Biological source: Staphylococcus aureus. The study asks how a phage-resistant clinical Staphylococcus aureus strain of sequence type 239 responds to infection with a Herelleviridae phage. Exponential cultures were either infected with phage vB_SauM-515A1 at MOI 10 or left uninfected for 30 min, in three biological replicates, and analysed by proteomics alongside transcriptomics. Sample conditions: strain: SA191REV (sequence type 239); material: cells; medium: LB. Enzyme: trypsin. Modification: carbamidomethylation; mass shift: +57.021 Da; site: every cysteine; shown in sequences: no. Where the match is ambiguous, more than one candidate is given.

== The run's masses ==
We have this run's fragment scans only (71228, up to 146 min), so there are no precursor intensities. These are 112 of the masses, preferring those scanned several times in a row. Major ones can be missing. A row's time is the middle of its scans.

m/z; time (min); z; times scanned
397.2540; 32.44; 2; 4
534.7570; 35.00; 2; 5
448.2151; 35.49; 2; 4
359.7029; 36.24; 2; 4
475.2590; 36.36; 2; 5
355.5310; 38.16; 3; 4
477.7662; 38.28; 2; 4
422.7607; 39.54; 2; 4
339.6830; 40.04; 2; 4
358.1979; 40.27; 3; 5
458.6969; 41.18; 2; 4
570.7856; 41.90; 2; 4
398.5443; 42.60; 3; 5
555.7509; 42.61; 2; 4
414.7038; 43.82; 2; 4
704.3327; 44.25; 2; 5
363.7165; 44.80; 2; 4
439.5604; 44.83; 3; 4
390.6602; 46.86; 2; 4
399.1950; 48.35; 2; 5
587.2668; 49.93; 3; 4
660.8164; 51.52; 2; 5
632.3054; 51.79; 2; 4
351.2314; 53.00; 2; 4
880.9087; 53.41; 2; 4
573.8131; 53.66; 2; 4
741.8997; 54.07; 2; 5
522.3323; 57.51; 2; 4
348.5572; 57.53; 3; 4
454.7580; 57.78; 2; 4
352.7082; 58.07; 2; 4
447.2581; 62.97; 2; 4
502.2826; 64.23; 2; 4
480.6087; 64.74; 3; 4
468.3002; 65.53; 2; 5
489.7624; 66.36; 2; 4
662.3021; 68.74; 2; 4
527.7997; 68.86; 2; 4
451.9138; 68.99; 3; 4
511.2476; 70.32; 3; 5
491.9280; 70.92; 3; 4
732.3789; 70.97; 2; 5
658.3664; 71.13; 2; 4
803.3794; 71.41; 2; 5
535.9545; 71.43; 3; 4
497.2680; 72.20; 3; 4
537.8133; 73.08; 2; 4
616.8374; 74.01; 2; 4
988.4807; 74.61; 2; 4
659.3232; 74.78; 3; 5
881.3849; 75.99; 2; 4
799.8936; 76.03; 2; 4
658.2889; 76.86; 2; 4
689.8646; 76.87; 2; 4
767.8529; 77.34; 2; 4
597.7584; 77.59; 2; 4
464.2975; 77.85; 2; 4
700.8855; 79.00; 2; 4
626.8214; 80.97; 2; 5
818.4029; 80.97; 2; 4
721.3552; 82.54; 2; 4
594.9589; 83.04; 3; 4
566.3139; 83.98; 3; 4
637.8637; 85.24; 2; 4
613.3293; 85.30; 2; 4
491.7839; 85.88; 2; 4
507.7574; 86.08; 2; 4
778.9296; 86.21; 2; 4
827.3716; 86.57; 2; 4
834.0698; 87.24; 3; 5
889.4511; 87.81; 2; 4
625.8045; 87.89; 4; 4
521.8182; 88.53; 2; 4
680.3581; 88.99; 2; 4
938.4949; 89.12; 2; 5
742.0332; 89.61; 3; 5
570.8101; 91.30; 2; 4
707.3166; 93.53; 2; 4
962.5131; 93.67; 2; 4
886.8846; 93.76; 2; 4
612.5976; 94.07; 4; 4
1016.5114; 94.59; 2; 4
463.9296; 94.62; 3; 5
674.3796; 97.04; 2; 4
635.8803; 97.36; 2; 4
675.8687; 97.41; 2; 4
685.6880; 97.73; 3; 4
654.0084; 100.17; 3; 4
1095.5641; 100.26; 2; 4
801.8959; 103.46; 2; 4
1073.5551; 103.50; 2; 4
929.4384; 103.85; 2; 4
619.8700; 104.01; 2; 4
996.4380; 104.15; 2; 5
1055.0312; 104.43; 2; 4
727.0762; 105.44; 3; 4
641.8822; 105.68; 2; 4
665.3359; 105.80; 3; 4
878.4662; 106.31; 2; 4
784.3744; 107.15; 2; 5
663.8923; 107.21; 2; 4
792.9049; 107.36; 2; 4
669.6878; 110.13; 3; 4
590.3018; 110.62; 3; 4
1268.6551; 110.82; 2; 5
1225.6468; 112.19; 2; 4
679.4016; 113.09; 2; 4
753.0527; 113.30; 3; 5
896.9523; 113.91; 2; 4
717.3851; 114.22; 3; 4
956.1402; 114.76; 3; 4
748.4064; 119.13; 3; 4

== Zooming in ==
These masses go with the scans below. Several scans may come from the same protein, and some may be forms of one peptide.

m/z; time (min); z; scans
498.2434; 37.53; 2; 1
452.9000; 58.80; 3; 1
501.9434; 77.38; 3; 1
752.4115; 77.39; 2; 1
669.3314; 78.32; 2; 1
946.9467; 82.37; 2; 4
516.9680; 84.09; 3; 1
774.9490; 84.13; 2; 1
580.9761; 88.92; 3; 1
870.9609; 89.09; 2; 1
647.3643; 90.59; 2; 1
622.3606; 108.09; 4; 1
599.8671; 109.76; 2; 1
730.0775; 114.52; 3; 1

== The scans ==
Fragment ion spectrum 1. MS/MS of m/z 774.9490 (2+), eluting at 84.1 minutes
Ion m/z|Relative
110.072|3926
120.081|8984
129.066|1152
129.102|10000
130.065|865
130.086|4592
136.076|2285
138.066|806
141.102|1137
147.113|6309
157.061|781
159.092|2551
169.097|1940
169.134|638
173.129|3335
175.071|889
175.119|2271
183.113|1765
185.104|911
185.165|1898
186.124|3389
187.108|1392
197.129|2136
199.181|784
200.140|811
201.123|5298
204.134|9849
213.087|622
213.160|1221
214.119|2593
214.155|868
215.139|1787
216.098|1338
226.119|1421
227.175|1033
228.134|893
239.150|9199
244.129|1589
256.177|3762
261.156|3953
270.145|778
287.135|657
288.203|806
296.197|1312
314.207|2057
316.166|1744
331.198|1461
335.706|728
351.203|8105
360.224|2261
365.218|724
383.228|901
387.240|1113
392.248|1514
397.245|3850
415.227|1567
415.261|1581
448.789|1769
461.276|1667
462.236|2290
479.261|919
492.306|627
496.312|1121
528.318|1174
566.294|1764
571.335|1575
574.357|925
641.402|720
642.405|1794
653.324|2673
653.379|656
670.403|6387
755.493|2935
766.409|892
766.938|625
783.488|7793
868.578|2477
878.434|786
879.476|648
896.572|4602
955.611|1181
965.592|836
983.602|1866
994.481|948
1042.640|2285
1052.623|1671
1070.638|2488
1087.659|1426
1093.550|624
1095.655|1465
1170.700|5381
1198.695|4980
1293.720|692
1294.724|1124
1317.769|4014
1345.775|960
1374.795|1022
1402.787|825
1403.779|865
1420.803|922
Fragment annotation: y1-H2O (129.102); y2 (204.134); b2-NH3 (239.150); immonium F (120.081); y3 (351.203); b7 (783.488); b6 (670.403); y1 (147.113); a11 (1170.700); internal LS (201.123); b11 (1198.695); b8 (896.572); y1-NH3 (130.086); b2 (256.177); y2-H2O (186.124); internal LS-CO (173.129); a7 (755.493); y6 (653.324); b10 (1070.638); a8 (868.578); y4-NH3 (462.236); a10 (1042.640); internal ILS (314.207); internal PA (169.097); internal VI-CO (185.165); b9 (983.602); a6 (642.405); b8++ (448.789); internal LS-H2O (183.113); y5 (566.294); internal PAF (316.166); b10-H2O (1052.623); b5 (571.335); b7++ (392.248); y2-NH3 (187.108); internal SQ (216.098); internal ILS-H2O (296.197); internal VI (213.160); a9 (955.611); internal PAFVI (528.318); internal PA-CO (141.102); internal IL (227.175); a13 (1374.795); y4 (479.261); y7 (766.409); internal SS (175.071); b13 M+1 (1403.779); b9-H2O (965.592); b13 (1402.787); internal IL-CO (199.181); internal SS-H2O (157.061); internal PAFVIL (641.402); y12 (1293.720); b6-NH3 (653.379); b9++ (492.306)
Putative IDs:
* VRPAFVILSSQFGK: confident, 99%

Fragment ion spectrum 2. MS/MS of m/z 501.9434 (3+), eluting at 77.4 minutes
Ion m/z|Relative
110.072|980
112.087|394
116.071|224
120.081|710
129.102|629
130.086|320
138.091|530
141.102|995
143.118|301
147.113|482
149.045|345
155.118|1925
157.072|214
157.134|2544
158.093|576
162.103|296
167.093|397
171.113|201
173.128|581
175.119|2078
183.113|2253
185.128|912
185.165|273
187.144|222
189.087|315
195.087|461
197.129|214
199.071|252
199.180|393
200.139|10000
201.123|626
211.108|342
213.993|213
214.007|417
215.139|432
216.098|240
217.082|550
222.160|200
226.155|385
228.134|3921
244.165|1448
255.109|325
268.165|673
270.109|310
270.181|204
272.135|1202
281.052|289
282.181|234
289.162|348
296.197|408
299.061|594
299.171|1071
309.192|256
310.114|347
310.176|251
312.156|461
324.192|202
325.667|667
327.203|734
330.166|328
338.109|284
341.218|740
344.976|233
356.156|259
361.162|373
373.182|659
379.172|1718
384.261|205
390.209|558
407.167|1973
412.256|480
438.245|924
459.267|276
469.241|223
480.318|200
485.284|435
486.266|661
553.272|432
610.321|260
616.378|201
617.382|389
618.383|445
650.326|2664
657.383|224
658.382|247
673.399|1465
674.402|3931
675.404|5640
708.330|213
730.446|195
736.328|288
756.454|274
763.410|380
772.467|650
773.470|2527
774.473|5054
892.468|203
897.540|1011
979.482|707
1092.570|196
Fragment annotation: y6 (650.326); a2 (157.134); y2 (244.165); b3 (299.171); immonium H (110.072); y4 (438.245); b2 (185.128); y9 (979.482); y6++ (325.667); y1-H2O (129.102); y1 (147.113); b4 (412.256); y5 (553.272); y2-H2O (226.155); y7 (763.410); y1-NH3 (130.086); a4 (384.261); y10 (1092.570)
Putative IDs:
* ALNLISELPDGHPK: confident, 99%

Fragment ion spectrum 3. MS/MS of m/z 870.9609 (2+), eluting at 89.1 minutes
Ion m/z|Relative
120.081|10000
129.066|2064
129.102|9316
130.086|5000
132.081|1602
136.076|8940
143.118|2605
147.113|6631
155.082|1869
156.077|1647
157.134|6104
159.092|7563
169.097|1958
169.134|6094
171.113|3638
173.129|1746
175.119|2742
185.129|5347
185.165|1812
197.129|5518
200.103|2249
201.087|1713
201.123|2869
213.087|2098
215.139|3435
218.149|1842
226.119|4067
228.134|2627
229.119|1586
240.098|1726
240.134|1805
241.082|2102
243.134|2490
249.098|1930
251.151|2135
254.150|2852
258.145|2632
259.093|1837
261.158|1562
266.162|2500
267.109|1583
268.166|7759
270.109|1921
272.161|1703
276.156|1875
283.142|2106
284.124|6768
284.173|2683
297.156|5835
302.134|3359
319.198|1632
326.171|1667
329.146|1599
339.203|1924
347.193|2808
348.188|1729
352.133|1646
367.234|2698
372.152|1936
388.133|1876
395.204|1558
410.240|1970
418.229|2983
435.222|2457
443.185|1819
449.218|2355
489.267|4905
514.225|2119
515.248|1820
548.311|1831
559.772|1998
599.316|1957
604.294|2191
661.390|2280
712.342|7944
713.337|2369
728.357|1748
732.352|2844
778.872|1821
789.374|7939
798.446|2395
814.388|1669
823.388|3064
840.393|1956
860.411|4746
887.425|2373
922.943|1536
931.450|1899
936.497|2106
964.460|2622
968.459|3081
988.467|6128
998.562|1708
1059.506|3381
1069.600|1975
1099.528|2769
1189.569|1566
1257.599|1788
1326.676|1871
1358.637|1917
Fragment annotation: y1-H2O (129.102); b3-H2O (284.124); y1 (147.113); y1-NH3 (130.086); b3 (302.134); y5 (435.222); y8 (798.446); y7 (661.390); y11 (1069.600); y6 (548.311); y4 (348.188); y10 (998.562); y3 (261.158)
Putative IDs:
* DSVLEQASLHLLSSGGK: fairly confident, 90%

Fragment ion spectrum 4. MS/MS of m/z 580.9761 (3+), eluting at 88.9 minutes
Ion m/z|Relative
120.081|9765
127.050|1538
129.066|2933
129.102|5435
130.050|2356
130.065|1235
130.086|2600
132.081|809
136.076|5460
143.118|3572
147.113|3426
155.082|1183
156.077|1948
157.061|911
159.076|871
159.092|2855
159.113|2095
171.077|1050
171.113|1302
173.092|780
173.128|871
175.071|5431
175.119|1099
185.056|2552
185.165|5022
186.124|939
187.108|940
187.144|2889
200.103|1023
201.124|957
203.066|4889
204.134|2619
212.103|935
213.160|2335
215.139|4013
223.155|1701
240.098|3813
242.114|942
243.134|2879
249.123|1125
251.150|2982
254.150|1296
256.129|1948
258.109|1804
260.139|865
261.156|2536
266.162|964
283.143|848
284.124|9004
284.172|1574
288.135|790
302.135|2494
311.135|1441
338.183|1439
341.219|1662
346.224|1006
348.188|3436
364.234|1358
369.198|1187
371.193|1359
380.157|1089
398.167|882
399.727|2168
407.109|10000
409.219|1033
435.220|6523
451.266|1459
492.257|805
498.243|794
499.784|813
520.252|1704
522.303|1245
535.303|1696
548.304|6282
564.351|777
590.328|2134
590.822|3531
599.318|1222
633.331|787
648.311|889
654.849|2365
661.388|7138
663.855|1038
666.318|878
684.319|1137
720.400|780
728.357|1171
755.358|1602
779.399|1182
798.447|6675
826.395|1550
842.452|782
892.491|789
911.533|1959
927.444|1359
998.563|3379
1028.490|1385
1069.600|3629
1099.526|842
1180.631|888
The same neutral mass as scan 3, at another charge and at about the same time. The peaks in common include that scan's y3, y4, y5, y6, y7, y8, y10 and y11.
Fragment annotation: b3-H2O (284.124); y7 (661.388); y8 (798.447); y5 (435.220); y6 (548.304); y1-H2O (129.102); a2 (175.071); internal VL-CO (185.165); b2 (203.066); internal LE-CO (215.139); internal EQ-H2O (240.098); y11 (1069.600); y12-NH3++ (590.822); y4 (348.188); y1 (147.113); y10 (998.563); internal LH (251.150); internal LE (243.134); y2 (204.134); y1-NH3 (130.086); b2-H2O (185.056); y3 (261.156); b3 (302.135); y13-H2O++ (654.849); internal VL (213.160); y8++ (399.727); y12-H2O++ (590.328); y9 (911.533); internal EQ (258.109); internal LH-CO (223.155); y11++ (535.303); internal SLHL (451.266); internal SLH (338.183); internal LEQ (371.193); internal LHL (364.234); y13++ (663.855); internal ASLH (409.219); internal QA (200.103); internal SL (201.124); y2-NH3 (187.108); y2-H2O (186.124); y12-NH3 (1180.631); internal AS (159.076); internal SL-CO (173.128); y10++ (499.784); y14++ (720.400)
Putative IDs:
* DSVLEQASLHLLSSGGK: confident, 99%
Likely co-fragmented peptide: GITITSAATTAAWEGHR/3 at m/z 581.63, with b2 (171.113); y1 (175.119); y3 (369.198); y4 (498.243); y5 (684.319); y6 (755.358); y7 (826.395); y8 (927.444); y9 (1028.490); y10 (1099.526)

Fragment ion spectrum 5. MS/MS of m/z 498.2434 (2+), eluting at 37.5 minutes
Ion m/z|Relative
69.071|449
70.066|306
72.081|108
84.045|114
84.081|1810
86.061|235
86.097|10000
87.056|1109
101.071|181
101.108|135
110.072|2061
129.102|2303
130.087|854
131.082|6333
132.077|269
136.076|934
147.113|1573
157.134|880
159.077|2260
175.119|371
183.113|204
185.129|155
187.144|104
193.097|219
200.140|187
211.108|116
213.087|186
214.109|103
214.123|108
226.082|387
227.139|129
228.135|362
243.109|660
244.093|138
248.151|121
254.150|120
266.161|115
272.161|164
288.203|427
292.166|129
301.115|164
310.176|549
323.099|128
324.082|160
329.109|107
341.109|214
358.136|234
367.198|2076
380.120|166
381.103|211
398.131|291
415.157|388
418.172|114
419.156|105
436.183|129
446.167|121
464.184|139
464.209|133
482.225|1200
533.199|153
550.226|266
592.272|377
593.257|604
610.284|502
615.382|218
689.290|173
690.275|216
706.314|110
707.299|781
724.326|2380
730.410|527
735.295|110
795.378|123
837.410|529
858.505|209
Fragment annotation: immonium L/I (86.097); a2 (131.082); y6 (724.326); y1-H2O (129.102); b2 (159.077); y3 (367.198); immonium K-NH3 (84.081); y1 (147.113); y4 (482.225); immonium N (87.056); immonium Y (136.076); internal AI-CO (157.134); y1-NH3 (130.087); y6-NH3 (707.299); internal NQ (243.109); y5-NH3 (593.257); y2 (310.176); y7 (837.410); y5 (610.284); internal NQDG (415.157); y5-H2O (592.272); internal IN (228.135); internal NQD (358.136); internal IN-CO (200.140); immonium Q (101.071); b3 (272.161); internal QDG (301.115); internal AI (185.129); internal QD (244.093); immonium K (101.108); y2-H2O (292.166); b3-H2O (254.150); immonium Q-NH3 (84.045); y6-H2O (706.314)
Putative IDs:
* SAINQDGYK: confident, 99%

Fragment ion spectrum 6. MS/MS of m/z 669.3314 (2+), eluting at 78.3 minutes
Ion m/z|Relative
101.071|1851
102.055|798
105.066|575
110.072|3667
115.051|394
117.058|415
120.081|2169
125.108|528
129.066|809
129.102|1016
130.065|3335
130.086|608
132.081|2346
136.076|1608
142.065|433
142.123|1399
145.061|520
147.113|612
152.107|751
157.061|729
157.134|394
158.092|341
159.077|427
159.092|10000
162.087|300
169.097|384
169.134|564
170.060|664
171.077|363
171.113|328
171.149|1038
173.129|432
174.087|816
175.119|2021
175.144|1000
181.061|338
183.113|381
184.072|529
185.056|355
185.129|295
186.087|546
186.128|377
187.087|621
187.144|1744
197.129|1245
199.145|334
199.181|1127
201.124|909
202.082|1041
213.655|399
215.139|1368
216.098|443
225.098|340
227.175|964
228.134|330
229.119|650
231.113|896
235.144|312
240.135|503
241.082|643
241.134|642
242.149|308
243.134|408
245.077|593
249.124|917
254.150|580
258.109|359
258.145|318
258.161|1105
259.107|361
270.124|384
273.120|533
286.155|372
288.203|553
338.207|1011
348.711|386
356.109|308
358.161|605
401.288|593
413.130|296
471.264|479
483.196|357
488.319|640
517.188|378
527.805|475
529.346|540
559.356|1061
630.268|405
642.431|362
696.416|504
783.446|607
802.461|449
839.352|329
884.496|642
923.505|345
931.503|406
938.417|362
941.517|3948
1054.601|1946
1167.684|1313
Fragment annotation: immonium F (120.081); y1 (175.119); immonium Q (101.071); a2 (249.124); a1 (102.055); y3 (401.288); y2 (288.203); y4 (529.346); y6 (802.461); y7 (931.503); b4-H2O (517.188); y5 (642.431); b2-H2O (259.107); y1-NH3 (158.092)
Putative IDs:
* EFEECIQIIR isolated at M+1: fairly confident, 90%

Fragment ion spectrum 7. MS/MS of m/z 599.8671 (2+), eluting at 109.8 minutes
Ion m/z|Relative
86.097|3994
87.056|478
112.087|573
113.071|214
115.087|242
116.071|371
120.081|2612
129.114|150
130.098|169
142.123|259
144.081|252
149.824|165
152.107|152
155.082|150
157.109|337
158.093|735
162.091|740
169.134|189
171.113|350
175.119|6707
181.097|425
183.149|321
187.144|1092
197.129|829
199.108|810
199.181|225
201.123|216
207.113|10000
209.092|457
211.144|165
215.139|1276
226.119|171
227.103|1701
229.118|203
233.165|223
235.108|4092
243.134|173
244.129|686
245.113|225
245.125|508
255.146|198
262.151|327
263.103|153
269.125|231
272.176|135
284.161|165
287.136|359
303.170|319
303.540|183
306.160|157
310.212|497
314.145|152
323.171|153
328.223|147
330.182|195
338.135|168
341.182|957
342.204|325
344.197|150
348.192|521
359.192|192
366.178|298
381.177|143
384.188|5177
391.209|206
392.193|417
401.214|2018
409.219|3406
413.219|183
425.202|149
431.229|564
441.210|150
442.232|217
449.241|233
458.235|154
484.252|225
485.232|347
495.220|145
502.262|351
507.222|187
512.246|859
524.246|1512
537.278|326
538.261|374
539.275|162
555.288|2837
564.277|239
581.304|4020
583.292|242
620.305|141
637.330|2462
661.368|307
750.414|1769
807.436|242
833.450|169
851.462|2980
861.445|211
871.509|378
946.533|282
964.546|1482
Fragment annotation: y1 (175.119); immonium L/I (86.097); b2 (215.139); a2 (187.144); b2-H2O (197.129); y1-NH3 (158.093); immonium R-NH3 (112.087); b3-H2O (310.212); y7 (871.509); y1-H2O (157.109); y5 (661.368); y2 (306.160); immonium R (129.114); b3 (328.223)
Putative IDs:
* ITLPILLEMR: tentative, 60%
* ITLPILIEMR: doubtful, 30%
These differ only by I and L, which have the same mass.

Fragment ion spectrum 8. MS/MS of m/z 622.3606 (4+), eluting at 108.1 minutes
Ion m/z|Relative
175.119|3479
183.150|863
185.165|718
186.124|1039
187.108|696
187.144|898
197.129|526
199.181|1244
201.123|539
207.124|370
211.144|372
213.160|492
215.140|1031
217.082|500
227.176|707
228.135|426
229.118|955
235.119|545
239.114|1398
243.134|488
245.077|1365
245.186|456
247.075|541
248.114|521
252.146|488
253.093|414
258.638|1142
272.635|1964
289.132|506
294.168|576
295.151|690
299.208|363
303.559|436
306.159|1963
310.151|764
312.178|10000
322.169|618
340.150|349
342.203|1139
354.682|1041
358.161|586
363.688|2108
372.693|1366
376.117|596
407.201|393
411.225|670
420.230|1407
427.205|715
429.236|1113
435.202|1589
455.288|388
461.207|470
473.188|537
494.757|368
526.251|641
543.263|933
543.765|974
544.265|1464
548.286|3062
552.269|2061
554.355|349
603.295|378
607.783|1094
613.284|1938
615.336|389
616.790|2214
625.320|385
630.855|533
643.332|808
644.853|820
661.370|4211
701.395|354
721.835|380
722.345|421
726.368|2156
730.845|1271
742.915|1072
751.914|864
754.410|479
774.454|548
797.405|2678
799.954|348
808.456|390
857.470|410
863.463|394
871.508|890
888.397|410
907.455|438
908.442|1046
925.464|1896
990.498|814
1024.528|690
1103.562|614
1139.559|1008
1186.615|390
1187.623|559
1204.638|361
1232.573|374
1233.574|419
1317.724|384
Fragment annotation: y5 (661.370); y1 (175.119); y4 (548.286); y2 (306.159); y3 (435.202); internal DLL (342.203); internal SDLL (429.236); b15-H2O++ (742.915); y7 (871.508); b15++ (751.914); b13++ (644.853); y6 (774.454); y2-NH3 (289.132); b8 (754.410); b16++ (808.456); b3 (299.208); b14++ (701.395); b16-NH3++ (799.954)
Putative IDs:
* LGKPVGSDLLNGHITLPILLEMR: confident, 99%
Likely co-fragmented peptide: HTAPHVTLMDEIDVQALWDHR/4 at m/z 621.81, with b2 (239.114); b3 (310.151); y2 (312.178); b4 (407.201); y3 (427.205); b5 (544.265); y4 (613.284); b6 (643.332); y5 (726.368); y6 (797.405); y7 (925.464); y8 (1024.528); y9 (1139.559); b11 (1232.573)

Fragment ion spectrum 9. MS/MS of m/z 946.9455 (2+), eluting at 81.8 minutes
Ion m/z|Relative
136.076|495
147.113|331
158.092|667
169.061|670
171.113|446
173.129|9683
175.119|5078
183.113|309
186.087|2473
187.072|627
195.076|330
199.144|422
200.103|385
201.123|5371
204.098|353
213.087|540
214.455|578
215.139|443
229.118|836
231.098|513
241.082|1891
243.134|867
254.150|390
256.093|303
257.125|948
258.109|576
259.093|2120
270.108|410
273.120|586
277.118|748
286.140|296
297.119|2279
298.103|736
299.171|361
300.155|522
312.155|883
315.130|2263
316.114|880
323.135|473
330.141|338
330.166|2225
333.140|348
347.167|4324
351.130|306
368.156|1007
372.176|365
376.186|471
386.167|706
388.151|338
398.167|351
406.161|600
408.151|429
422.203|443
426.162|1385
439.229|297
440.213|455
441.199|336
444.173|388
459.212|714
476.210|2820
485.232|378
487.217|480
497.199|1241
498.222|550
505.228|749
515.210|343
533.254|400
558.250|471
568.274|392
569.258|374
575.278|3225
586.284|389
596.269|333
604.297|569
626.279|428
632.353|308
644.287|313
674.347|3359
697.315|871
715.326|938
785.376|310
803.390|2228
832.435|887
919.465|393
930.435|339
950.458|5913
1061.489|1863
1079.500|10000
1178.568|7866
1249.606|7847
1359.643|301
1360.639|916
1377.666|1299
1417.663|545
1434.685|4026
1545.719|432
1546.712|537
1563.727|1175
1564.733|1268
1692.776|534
Fragment annotation: y9 (1079.500); a2 (173.129); y10 (1178.568); y11 (1249.606); y8 (950.458); b2 (201.123); y1 (175.119); y3 (347.167); y13 (1434.685); y6 (674.347); y5 (575.278); y4 (476.210); internal GQ (186.087); internal EGQ-H2O (297.119); internal EGQ (315.130); y7 (803.390); b3 (330.166); internal EE (259.093); internal EE-H2O (241.082); y9-H2O (1061.489); y12 (1377.666); y14 M+1 (1564.733); y14 (1563.727); internal GQA (257.125); b7 (715.326); y12-NH3 (1360.639); b3-H2O (312.155); internal EEG (316.114); b7-H2O (697.315); internal LE (243.134); internal VE (229.118); internal VEFE (505.228); internal EF (277.118); internal EEG-H2O (298.103); b4 (459.212); internal EGQA (386.167); internal EG-H2O (169.061); y1-NH3 (158.092); internal EG (187.072); internal EFE (406.161); y2-NH3 (273.120); b5-H2O (498.222); y14-H2O M+1 (1546.712); y15 (1692.776); internal AVE (300.155); internal EE-CO (231.098); internal VEF (376.186); y5-NH3 (558.250); internal AV (171.113); internal LE-CO (215.139); y14-H2O (1545.719); b6-H2O (626.279); internal VV (199.144); internal EEGQ (444.173); internal QA (200.103); internal LEE (372.176); internal QAV (299.171); internal EFE-H2O (388.151); y3-NH3 (330.141); b4-H2O (441.199); b6 (644.287); y7-H2O (785.376); b2-H2O (183.113); y12-H2O (1359.643); internal VEG (286.140)
Putative IDs:
* SLEEGQAVEFEVVEGDR: confident, 99%

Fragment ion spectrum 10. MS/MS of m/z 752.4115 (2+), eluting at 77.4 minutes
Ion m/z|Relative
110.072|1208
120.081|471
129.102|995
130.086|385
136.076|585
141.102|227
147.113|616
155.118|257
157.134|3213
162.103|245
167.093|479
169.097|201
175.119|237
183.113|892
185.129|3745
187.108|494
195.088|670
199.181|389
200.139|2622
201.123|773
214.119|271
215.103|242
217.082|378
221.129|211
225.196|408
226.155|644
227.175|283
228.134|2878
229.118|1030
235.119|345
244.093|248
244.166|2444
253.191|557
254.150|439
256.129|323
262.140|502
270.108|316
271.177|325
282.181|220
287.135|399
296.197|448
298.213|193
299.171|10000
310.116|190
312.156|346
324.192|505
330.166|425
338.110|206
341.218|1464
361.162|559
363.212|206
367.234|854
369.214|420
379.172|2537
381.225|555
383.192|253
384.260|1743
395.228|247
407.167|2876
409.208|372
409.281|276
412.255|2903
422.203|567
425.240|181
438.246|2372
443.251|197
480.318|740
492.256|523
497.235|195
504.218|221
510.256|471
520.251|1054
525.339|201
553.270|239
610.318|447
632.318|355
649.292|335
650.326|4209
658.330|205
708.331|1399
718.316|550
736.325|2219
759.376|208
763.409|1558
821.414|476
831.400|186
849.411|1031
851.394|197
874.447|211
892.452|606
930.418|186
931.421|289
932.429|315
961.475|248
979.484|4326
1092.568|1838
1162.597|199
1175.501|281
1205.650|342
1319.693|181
Same neutral mass as scan 2, in a different charge state and at about the same time. Shared peaks include that scan's y1, y2, y4, y5, y6, y7, y9 and y10.
Fragment annotation: b3 (299.171); y9 (979.484); y6 (650.326); b2 (185.129); a2 (157.134); b4 (412.255); internal LN (228.134); internal PDGH (407.167); internal LN-CO (200.139); y2 (244.166); y4 (438.246); y10 (1092.568); a4 (384.260); y7 (763.409); internal LNL (341.218); immonium H (110.072); y1-H2O (129.102); internal IS-H2O (183.113); internal IS (201.123); internal GH (195.088); y2-H2O (226.155); y1 (147.113); y8 (892.452); y3 (381.225); internal GH-CO (167.093); internal ISE (330.166); internal LI-CO (199.181); y1-NH3 (130.086); internal SE (217.082); y6-H2O (632.318); internal ISE-H2O (312.156); internal HP (235.119); y11 (1205.650); a3 (271.177); internal PDG (270.108); internal LI (227.175); internal LPDG (383.192); y9-H2O (961.475); b4-NH3 (395.228); y5 (553.270); internal PDGHP (504.218); y8-H2O (874.447); y3-H2O (363.212); b5 (525.339); internal LISE (443.251); internal DGH (310.116); y12 (1319.693)
Putative IDs:
* ALNLISELPDGHPK: confident, 99%

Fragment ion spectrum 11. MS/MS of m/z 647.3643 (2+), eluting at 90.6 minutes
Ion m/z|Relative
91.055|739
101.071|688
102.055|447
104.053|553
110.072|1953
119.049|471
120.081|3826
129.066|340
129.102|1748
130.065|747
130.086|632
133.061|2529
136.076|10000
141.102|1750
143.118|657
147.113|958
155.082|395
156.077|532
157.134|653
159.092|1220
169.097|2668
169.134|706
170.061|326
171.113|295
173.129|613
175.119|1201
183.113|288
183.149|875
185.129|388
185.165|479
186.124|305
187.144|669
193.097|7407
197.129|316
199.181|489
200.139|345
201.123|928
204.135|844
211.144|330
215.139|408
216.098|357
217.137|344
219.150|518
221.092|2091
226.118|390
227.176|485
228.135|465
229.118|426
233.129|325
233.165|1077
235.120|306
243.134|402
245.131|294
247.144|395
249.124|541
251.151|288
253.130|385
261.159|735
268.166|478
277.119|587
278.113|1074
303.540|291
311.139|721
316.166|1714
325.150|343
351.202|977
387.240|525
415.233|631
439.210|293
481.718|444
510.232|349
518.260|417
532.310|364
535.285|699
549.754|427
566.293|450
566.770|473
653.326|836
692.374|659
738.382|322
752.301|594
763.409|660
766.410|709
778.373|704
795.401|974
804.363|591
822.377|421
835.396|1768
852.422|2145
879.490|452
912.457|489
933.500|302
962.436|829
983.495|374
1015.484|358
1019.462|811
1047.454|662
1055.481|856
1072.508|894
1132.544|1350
Against scan 1, this peptide measures about 255.17 Da lighter. Recurring here: that scan's y1, y2, y3, y5, y6 and y7. Moved by the same mass: that scan's b5 to 316.166 (b3 here), b6 to 415.233 (b4 here).
Fragment annotation: immonium F (120.081); b2 (169.097); a2 (141.102); y1-H2O (129.102); b3 (316.166); y3 (351.202); y1 (147.113); y2 (204.135); y6 (653.326); y7 (766.410); immonium Q (101.071); y1-NH3 (130.086); b4 (415.233); a4 (387.240); y8 (879.490); y5 (566.293); y2-H2O (186.124)
Putative IDs:
* PAFVILSSQFGK: confident, 99%

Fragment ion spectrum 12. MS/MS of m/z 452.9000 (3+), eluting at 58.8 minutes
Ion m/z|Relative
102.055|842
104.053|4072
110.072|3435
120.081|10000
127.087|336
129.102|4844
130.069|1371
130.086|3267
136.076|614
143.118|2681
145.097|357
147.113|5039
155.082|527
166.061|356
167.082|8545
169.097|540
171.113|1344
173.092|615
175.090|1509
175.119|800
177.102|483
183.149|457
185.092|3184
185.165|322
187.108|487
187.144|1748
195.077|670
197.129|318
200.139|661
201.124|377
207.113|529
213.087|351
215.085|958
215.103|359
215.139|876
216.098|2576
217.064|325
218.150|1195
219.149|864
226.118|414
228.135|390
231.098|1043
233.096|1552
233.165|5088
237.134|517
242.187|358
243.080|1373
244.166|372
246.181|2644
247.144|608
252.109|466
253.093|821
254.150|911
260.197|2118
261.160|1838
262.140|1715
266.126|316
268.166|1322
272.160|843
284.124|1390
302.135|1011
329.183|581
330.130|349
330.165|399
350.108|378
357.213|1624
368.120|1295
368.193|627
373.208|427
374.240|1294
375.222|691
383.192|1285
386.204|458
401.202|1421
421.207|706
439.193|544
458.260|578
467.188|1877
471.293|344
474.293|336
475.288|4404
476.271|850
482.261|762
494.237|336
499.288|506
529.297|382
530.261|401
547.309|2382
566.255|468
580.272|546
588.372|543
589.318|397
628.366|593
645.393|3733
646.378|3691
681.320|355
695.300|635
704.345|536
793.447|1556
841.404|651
Fragment annotation: y1 (147.113); y1-H2O (129.102); immonium M (104.053); immonium H (110.072); y1-NH3 (130.086); y2 (262.140); y3-H2O (357.213); a2 (175.090); y7++ (421.207); y3 (375.222); y7 (841.404); y6 (704.345); y5 (589.318); y4 (474.293)
Putative IDs:
* MATLVHDDVIDK: fairly confident, 90%

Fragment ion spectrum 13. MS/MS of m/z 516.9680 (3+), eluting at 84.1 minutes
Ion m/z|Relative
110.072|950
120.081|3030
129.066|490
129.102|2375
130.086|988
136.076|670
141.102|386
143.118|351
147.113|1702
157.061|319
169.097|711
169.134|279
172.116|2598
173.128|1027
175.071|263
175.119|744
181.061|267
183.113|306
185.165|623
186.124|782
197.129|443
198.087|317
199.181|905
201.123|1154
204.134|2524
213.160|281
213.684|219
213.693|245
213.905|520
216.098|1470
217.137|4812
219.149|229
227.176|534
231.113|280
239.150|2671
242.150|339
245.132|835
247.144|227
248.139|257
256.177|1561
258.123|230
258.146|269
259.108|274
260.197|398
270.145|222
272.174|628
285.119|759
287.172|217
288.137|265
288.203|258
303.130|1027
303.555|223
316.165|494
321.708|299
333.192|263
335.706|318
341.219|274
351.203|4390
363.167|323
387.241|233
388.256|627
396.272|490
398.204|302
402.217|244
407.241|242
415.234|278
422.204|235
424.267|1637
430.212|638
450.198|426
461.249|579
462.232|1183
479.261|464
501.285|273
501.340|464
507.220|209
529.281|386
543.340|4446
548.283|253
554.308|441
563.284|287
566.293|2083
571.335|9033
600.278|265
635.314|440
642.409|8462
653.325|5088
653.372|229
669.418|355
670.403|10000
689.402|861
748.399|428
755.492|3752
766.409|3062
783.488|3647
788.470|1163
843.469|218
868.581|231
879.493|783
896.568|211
Same neutral mass as scan 1, at another charge and at about the same time. The peaks in common include scan 1's b8, y1, y2, y3, y4, y5, y6 and y7.
Fragment annotation: b6 (670.403); b5 (571.335); a6 (642.409); y6 (653.325); a5 (543.340); y3 (351.203); a7 (755.492); b7 (783.488); y7 (766.409); b2-NH3++ (120.081); b2-NH3 (239.150); y2 (204.134); y1-H2O (129.102); y5 (566.293); y1 (147.113); b4 (424.267); b2 (256.177); internal SQ (216.098); y4-NH3 (462.232); internal LS (201.123); internal LS-CO (173.128); internal SSQ (303.130); y1-NH3 (130.086); internal IL-CO (199.181); y8 (879.493); y2-H2O (186.124); internal SSQ-H2O (285.119); internal PA (169.097); internal VI-CO (185.165); y4-H2O (461.249); internal IL (227.176); internal PAF (316.165); a4 (396.272); y4 (479.261); b5-NH3 (554.308); y6-H2O (635.314); y7-H2O (748.399); internal SSQF (450.198); internal PA-CO (141.102); internal SQF (363.167); internal SS-H2O (157.061); b6++ (335.706); internal SQ-H2O (198.087); internal LS-H2O (183.113); internal VI (213.160); internal PAFV (415.234); internal SS (175.071); y3-H2O (333.192); y5-H2O (548.283); b4-NH3 (407.241); a8 (868.581); b6-NH3 (653.372); internal FV-CO (219.149); internal FV (247.144); b8 (896.568)
Putative IDs:
* VRPAFVILSSQFGK: confident, 99%

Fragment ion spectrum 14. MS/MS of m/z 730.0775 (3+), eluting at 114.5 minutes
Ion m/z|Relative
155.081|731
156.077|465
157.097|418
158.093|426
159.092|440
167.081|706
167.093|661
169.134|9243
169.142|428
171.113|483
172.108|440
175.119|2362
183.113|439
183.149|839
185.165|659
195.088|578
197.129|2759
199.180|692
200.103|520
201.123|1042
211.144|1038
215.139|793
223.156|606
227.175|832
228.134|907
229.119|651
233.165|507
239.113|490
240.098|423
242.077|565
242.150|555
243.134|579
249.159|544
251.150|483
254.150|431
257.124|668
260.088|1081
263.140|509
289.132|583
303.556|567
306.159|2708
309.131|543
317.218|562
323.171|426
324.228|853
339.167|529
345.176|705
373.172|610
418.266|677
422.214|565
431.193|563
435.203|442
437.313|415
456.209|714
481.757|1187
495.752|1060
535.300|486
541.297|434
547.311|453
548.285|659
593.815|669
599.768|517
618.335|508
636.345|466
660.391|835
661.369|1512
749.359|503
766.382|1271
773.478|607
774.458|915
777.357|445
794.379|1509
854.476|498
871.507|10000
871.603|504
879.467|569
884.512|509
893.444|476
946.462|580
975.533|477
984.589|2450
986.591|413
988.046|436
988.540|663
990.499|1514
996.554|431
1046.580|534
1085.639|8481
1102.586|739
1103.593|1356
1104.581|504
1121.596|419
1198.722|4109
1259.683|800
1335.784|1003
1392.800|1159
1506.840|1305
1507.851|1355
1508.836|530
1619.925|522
Against scan 8, this peptide measures about 298.20 Da lighter. Recurring here: scan 8's y1, y2, y3, y4, y5, y6 and y7. Shifted by that mass, divided by the ion's charge: that scan's b8 to 456.209 (b5 here), b13++ to 495.752 (b10++ here).
Fragment annotation: y7 (871.507); a2 (169.134); y9 (1085.639); y10 (1198.722); b2 (197.129); y2 (306.159); y8 (984.589); y1 (175.119); b10 (990.499); y5 (661.369); b11 (1103.593); y13 M+1 (1507.851); y13 (1506.840); y12 (1392.800); internal GSD (260.088); b10++ (495.752); internal DL-CO (201.123); internal LP (211.144); y11 (1335.784); y6 (774.458); internal LN (228.134); internal LPI (324.228); internal LP-CO (183.149); internal LL (227.175); internal IT (215.139); b5 (456.209); internal LL-CO (199.180); b12-H2O++ (593.815); y18-NH3++ M+1 (988.540); internal GH-CO (167.093); y4 (548.285); internal DL (229.119); internal GSDL (373.172); internal HI-CO (223.156); y2-NH3 (289.132); internal LE (243.134); internal GH (195.088); internal GSD-H2O (242.077); internal LNGH (422.214); internal NGH (309.131); y14 (1619.925); y7-NH3 (854.476); internal HI (251.150); y3 (435.203); y18-NH3++ (988.046); y18++ (996.554); b3 (254.150); y1-NH3 (158.093); b4-H2O (323.171); internal VG (157.097); internal LPIL (437.313)
Putative IDs:
* PVGSDLLNGHITLPILLEMR: leaning, 65%
* PVGSDLINGHITLPILIEMR: doubtful, 35%
These differ only by I and L, which have the same mass.

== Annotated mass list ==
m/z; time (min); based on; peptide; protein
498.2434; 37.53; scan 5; SAINQDGYK; cspA
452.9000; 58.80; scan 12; MATLVHDDVIDK; hepT
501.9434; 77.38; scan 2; ALNLISELPDGHPK; hepT
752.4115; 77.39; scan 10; ALNLISELPDGHPK; hepT
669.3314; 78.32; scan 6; EFEECIQIIR isolated at M+1; hepT
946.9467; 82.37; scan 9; SLEEGQAVEFEVVEGDR; cspA
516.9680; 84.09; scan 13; VRPAFVILSSQFGK; hepT
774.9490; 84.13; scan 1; VRPAFVILSSQFGK; hepT
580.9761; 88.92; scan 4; DSVLEQASLHLLSSGGK; hepT
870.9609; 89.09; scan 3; DSVLEQASLHLLSSGGK; hepT
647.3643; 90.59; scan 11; PAFVILSSQFGK; hepT
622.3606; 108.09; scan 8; LGKPVGSDLLNGHITLPILLEMR; hepT
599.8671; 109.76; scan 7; ITLPILLEMR (I or L uncertain); hepT
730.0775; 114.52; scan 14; PVGSDLLNGHITLPILLEMR (I or L uncertain); hepT

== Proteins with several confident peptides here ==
- Scans 1, 2, 3, 4, 6, 7, 8, 10, 11, 12, 13 and 14: 9 peptides of Farnesyl pyrophosphate synthetase (hepT, A0A8G2HXU3). These scans cover residues 25-41, 43-56, 76-87, 221-243, 263-272 and 291-304 of its 319 residues.
- Scans 5 and 9: 2 peptides of Cold shock protein CspA (cspA, Q7A2R8). These scans cover residues 31-56 of its 66 residues.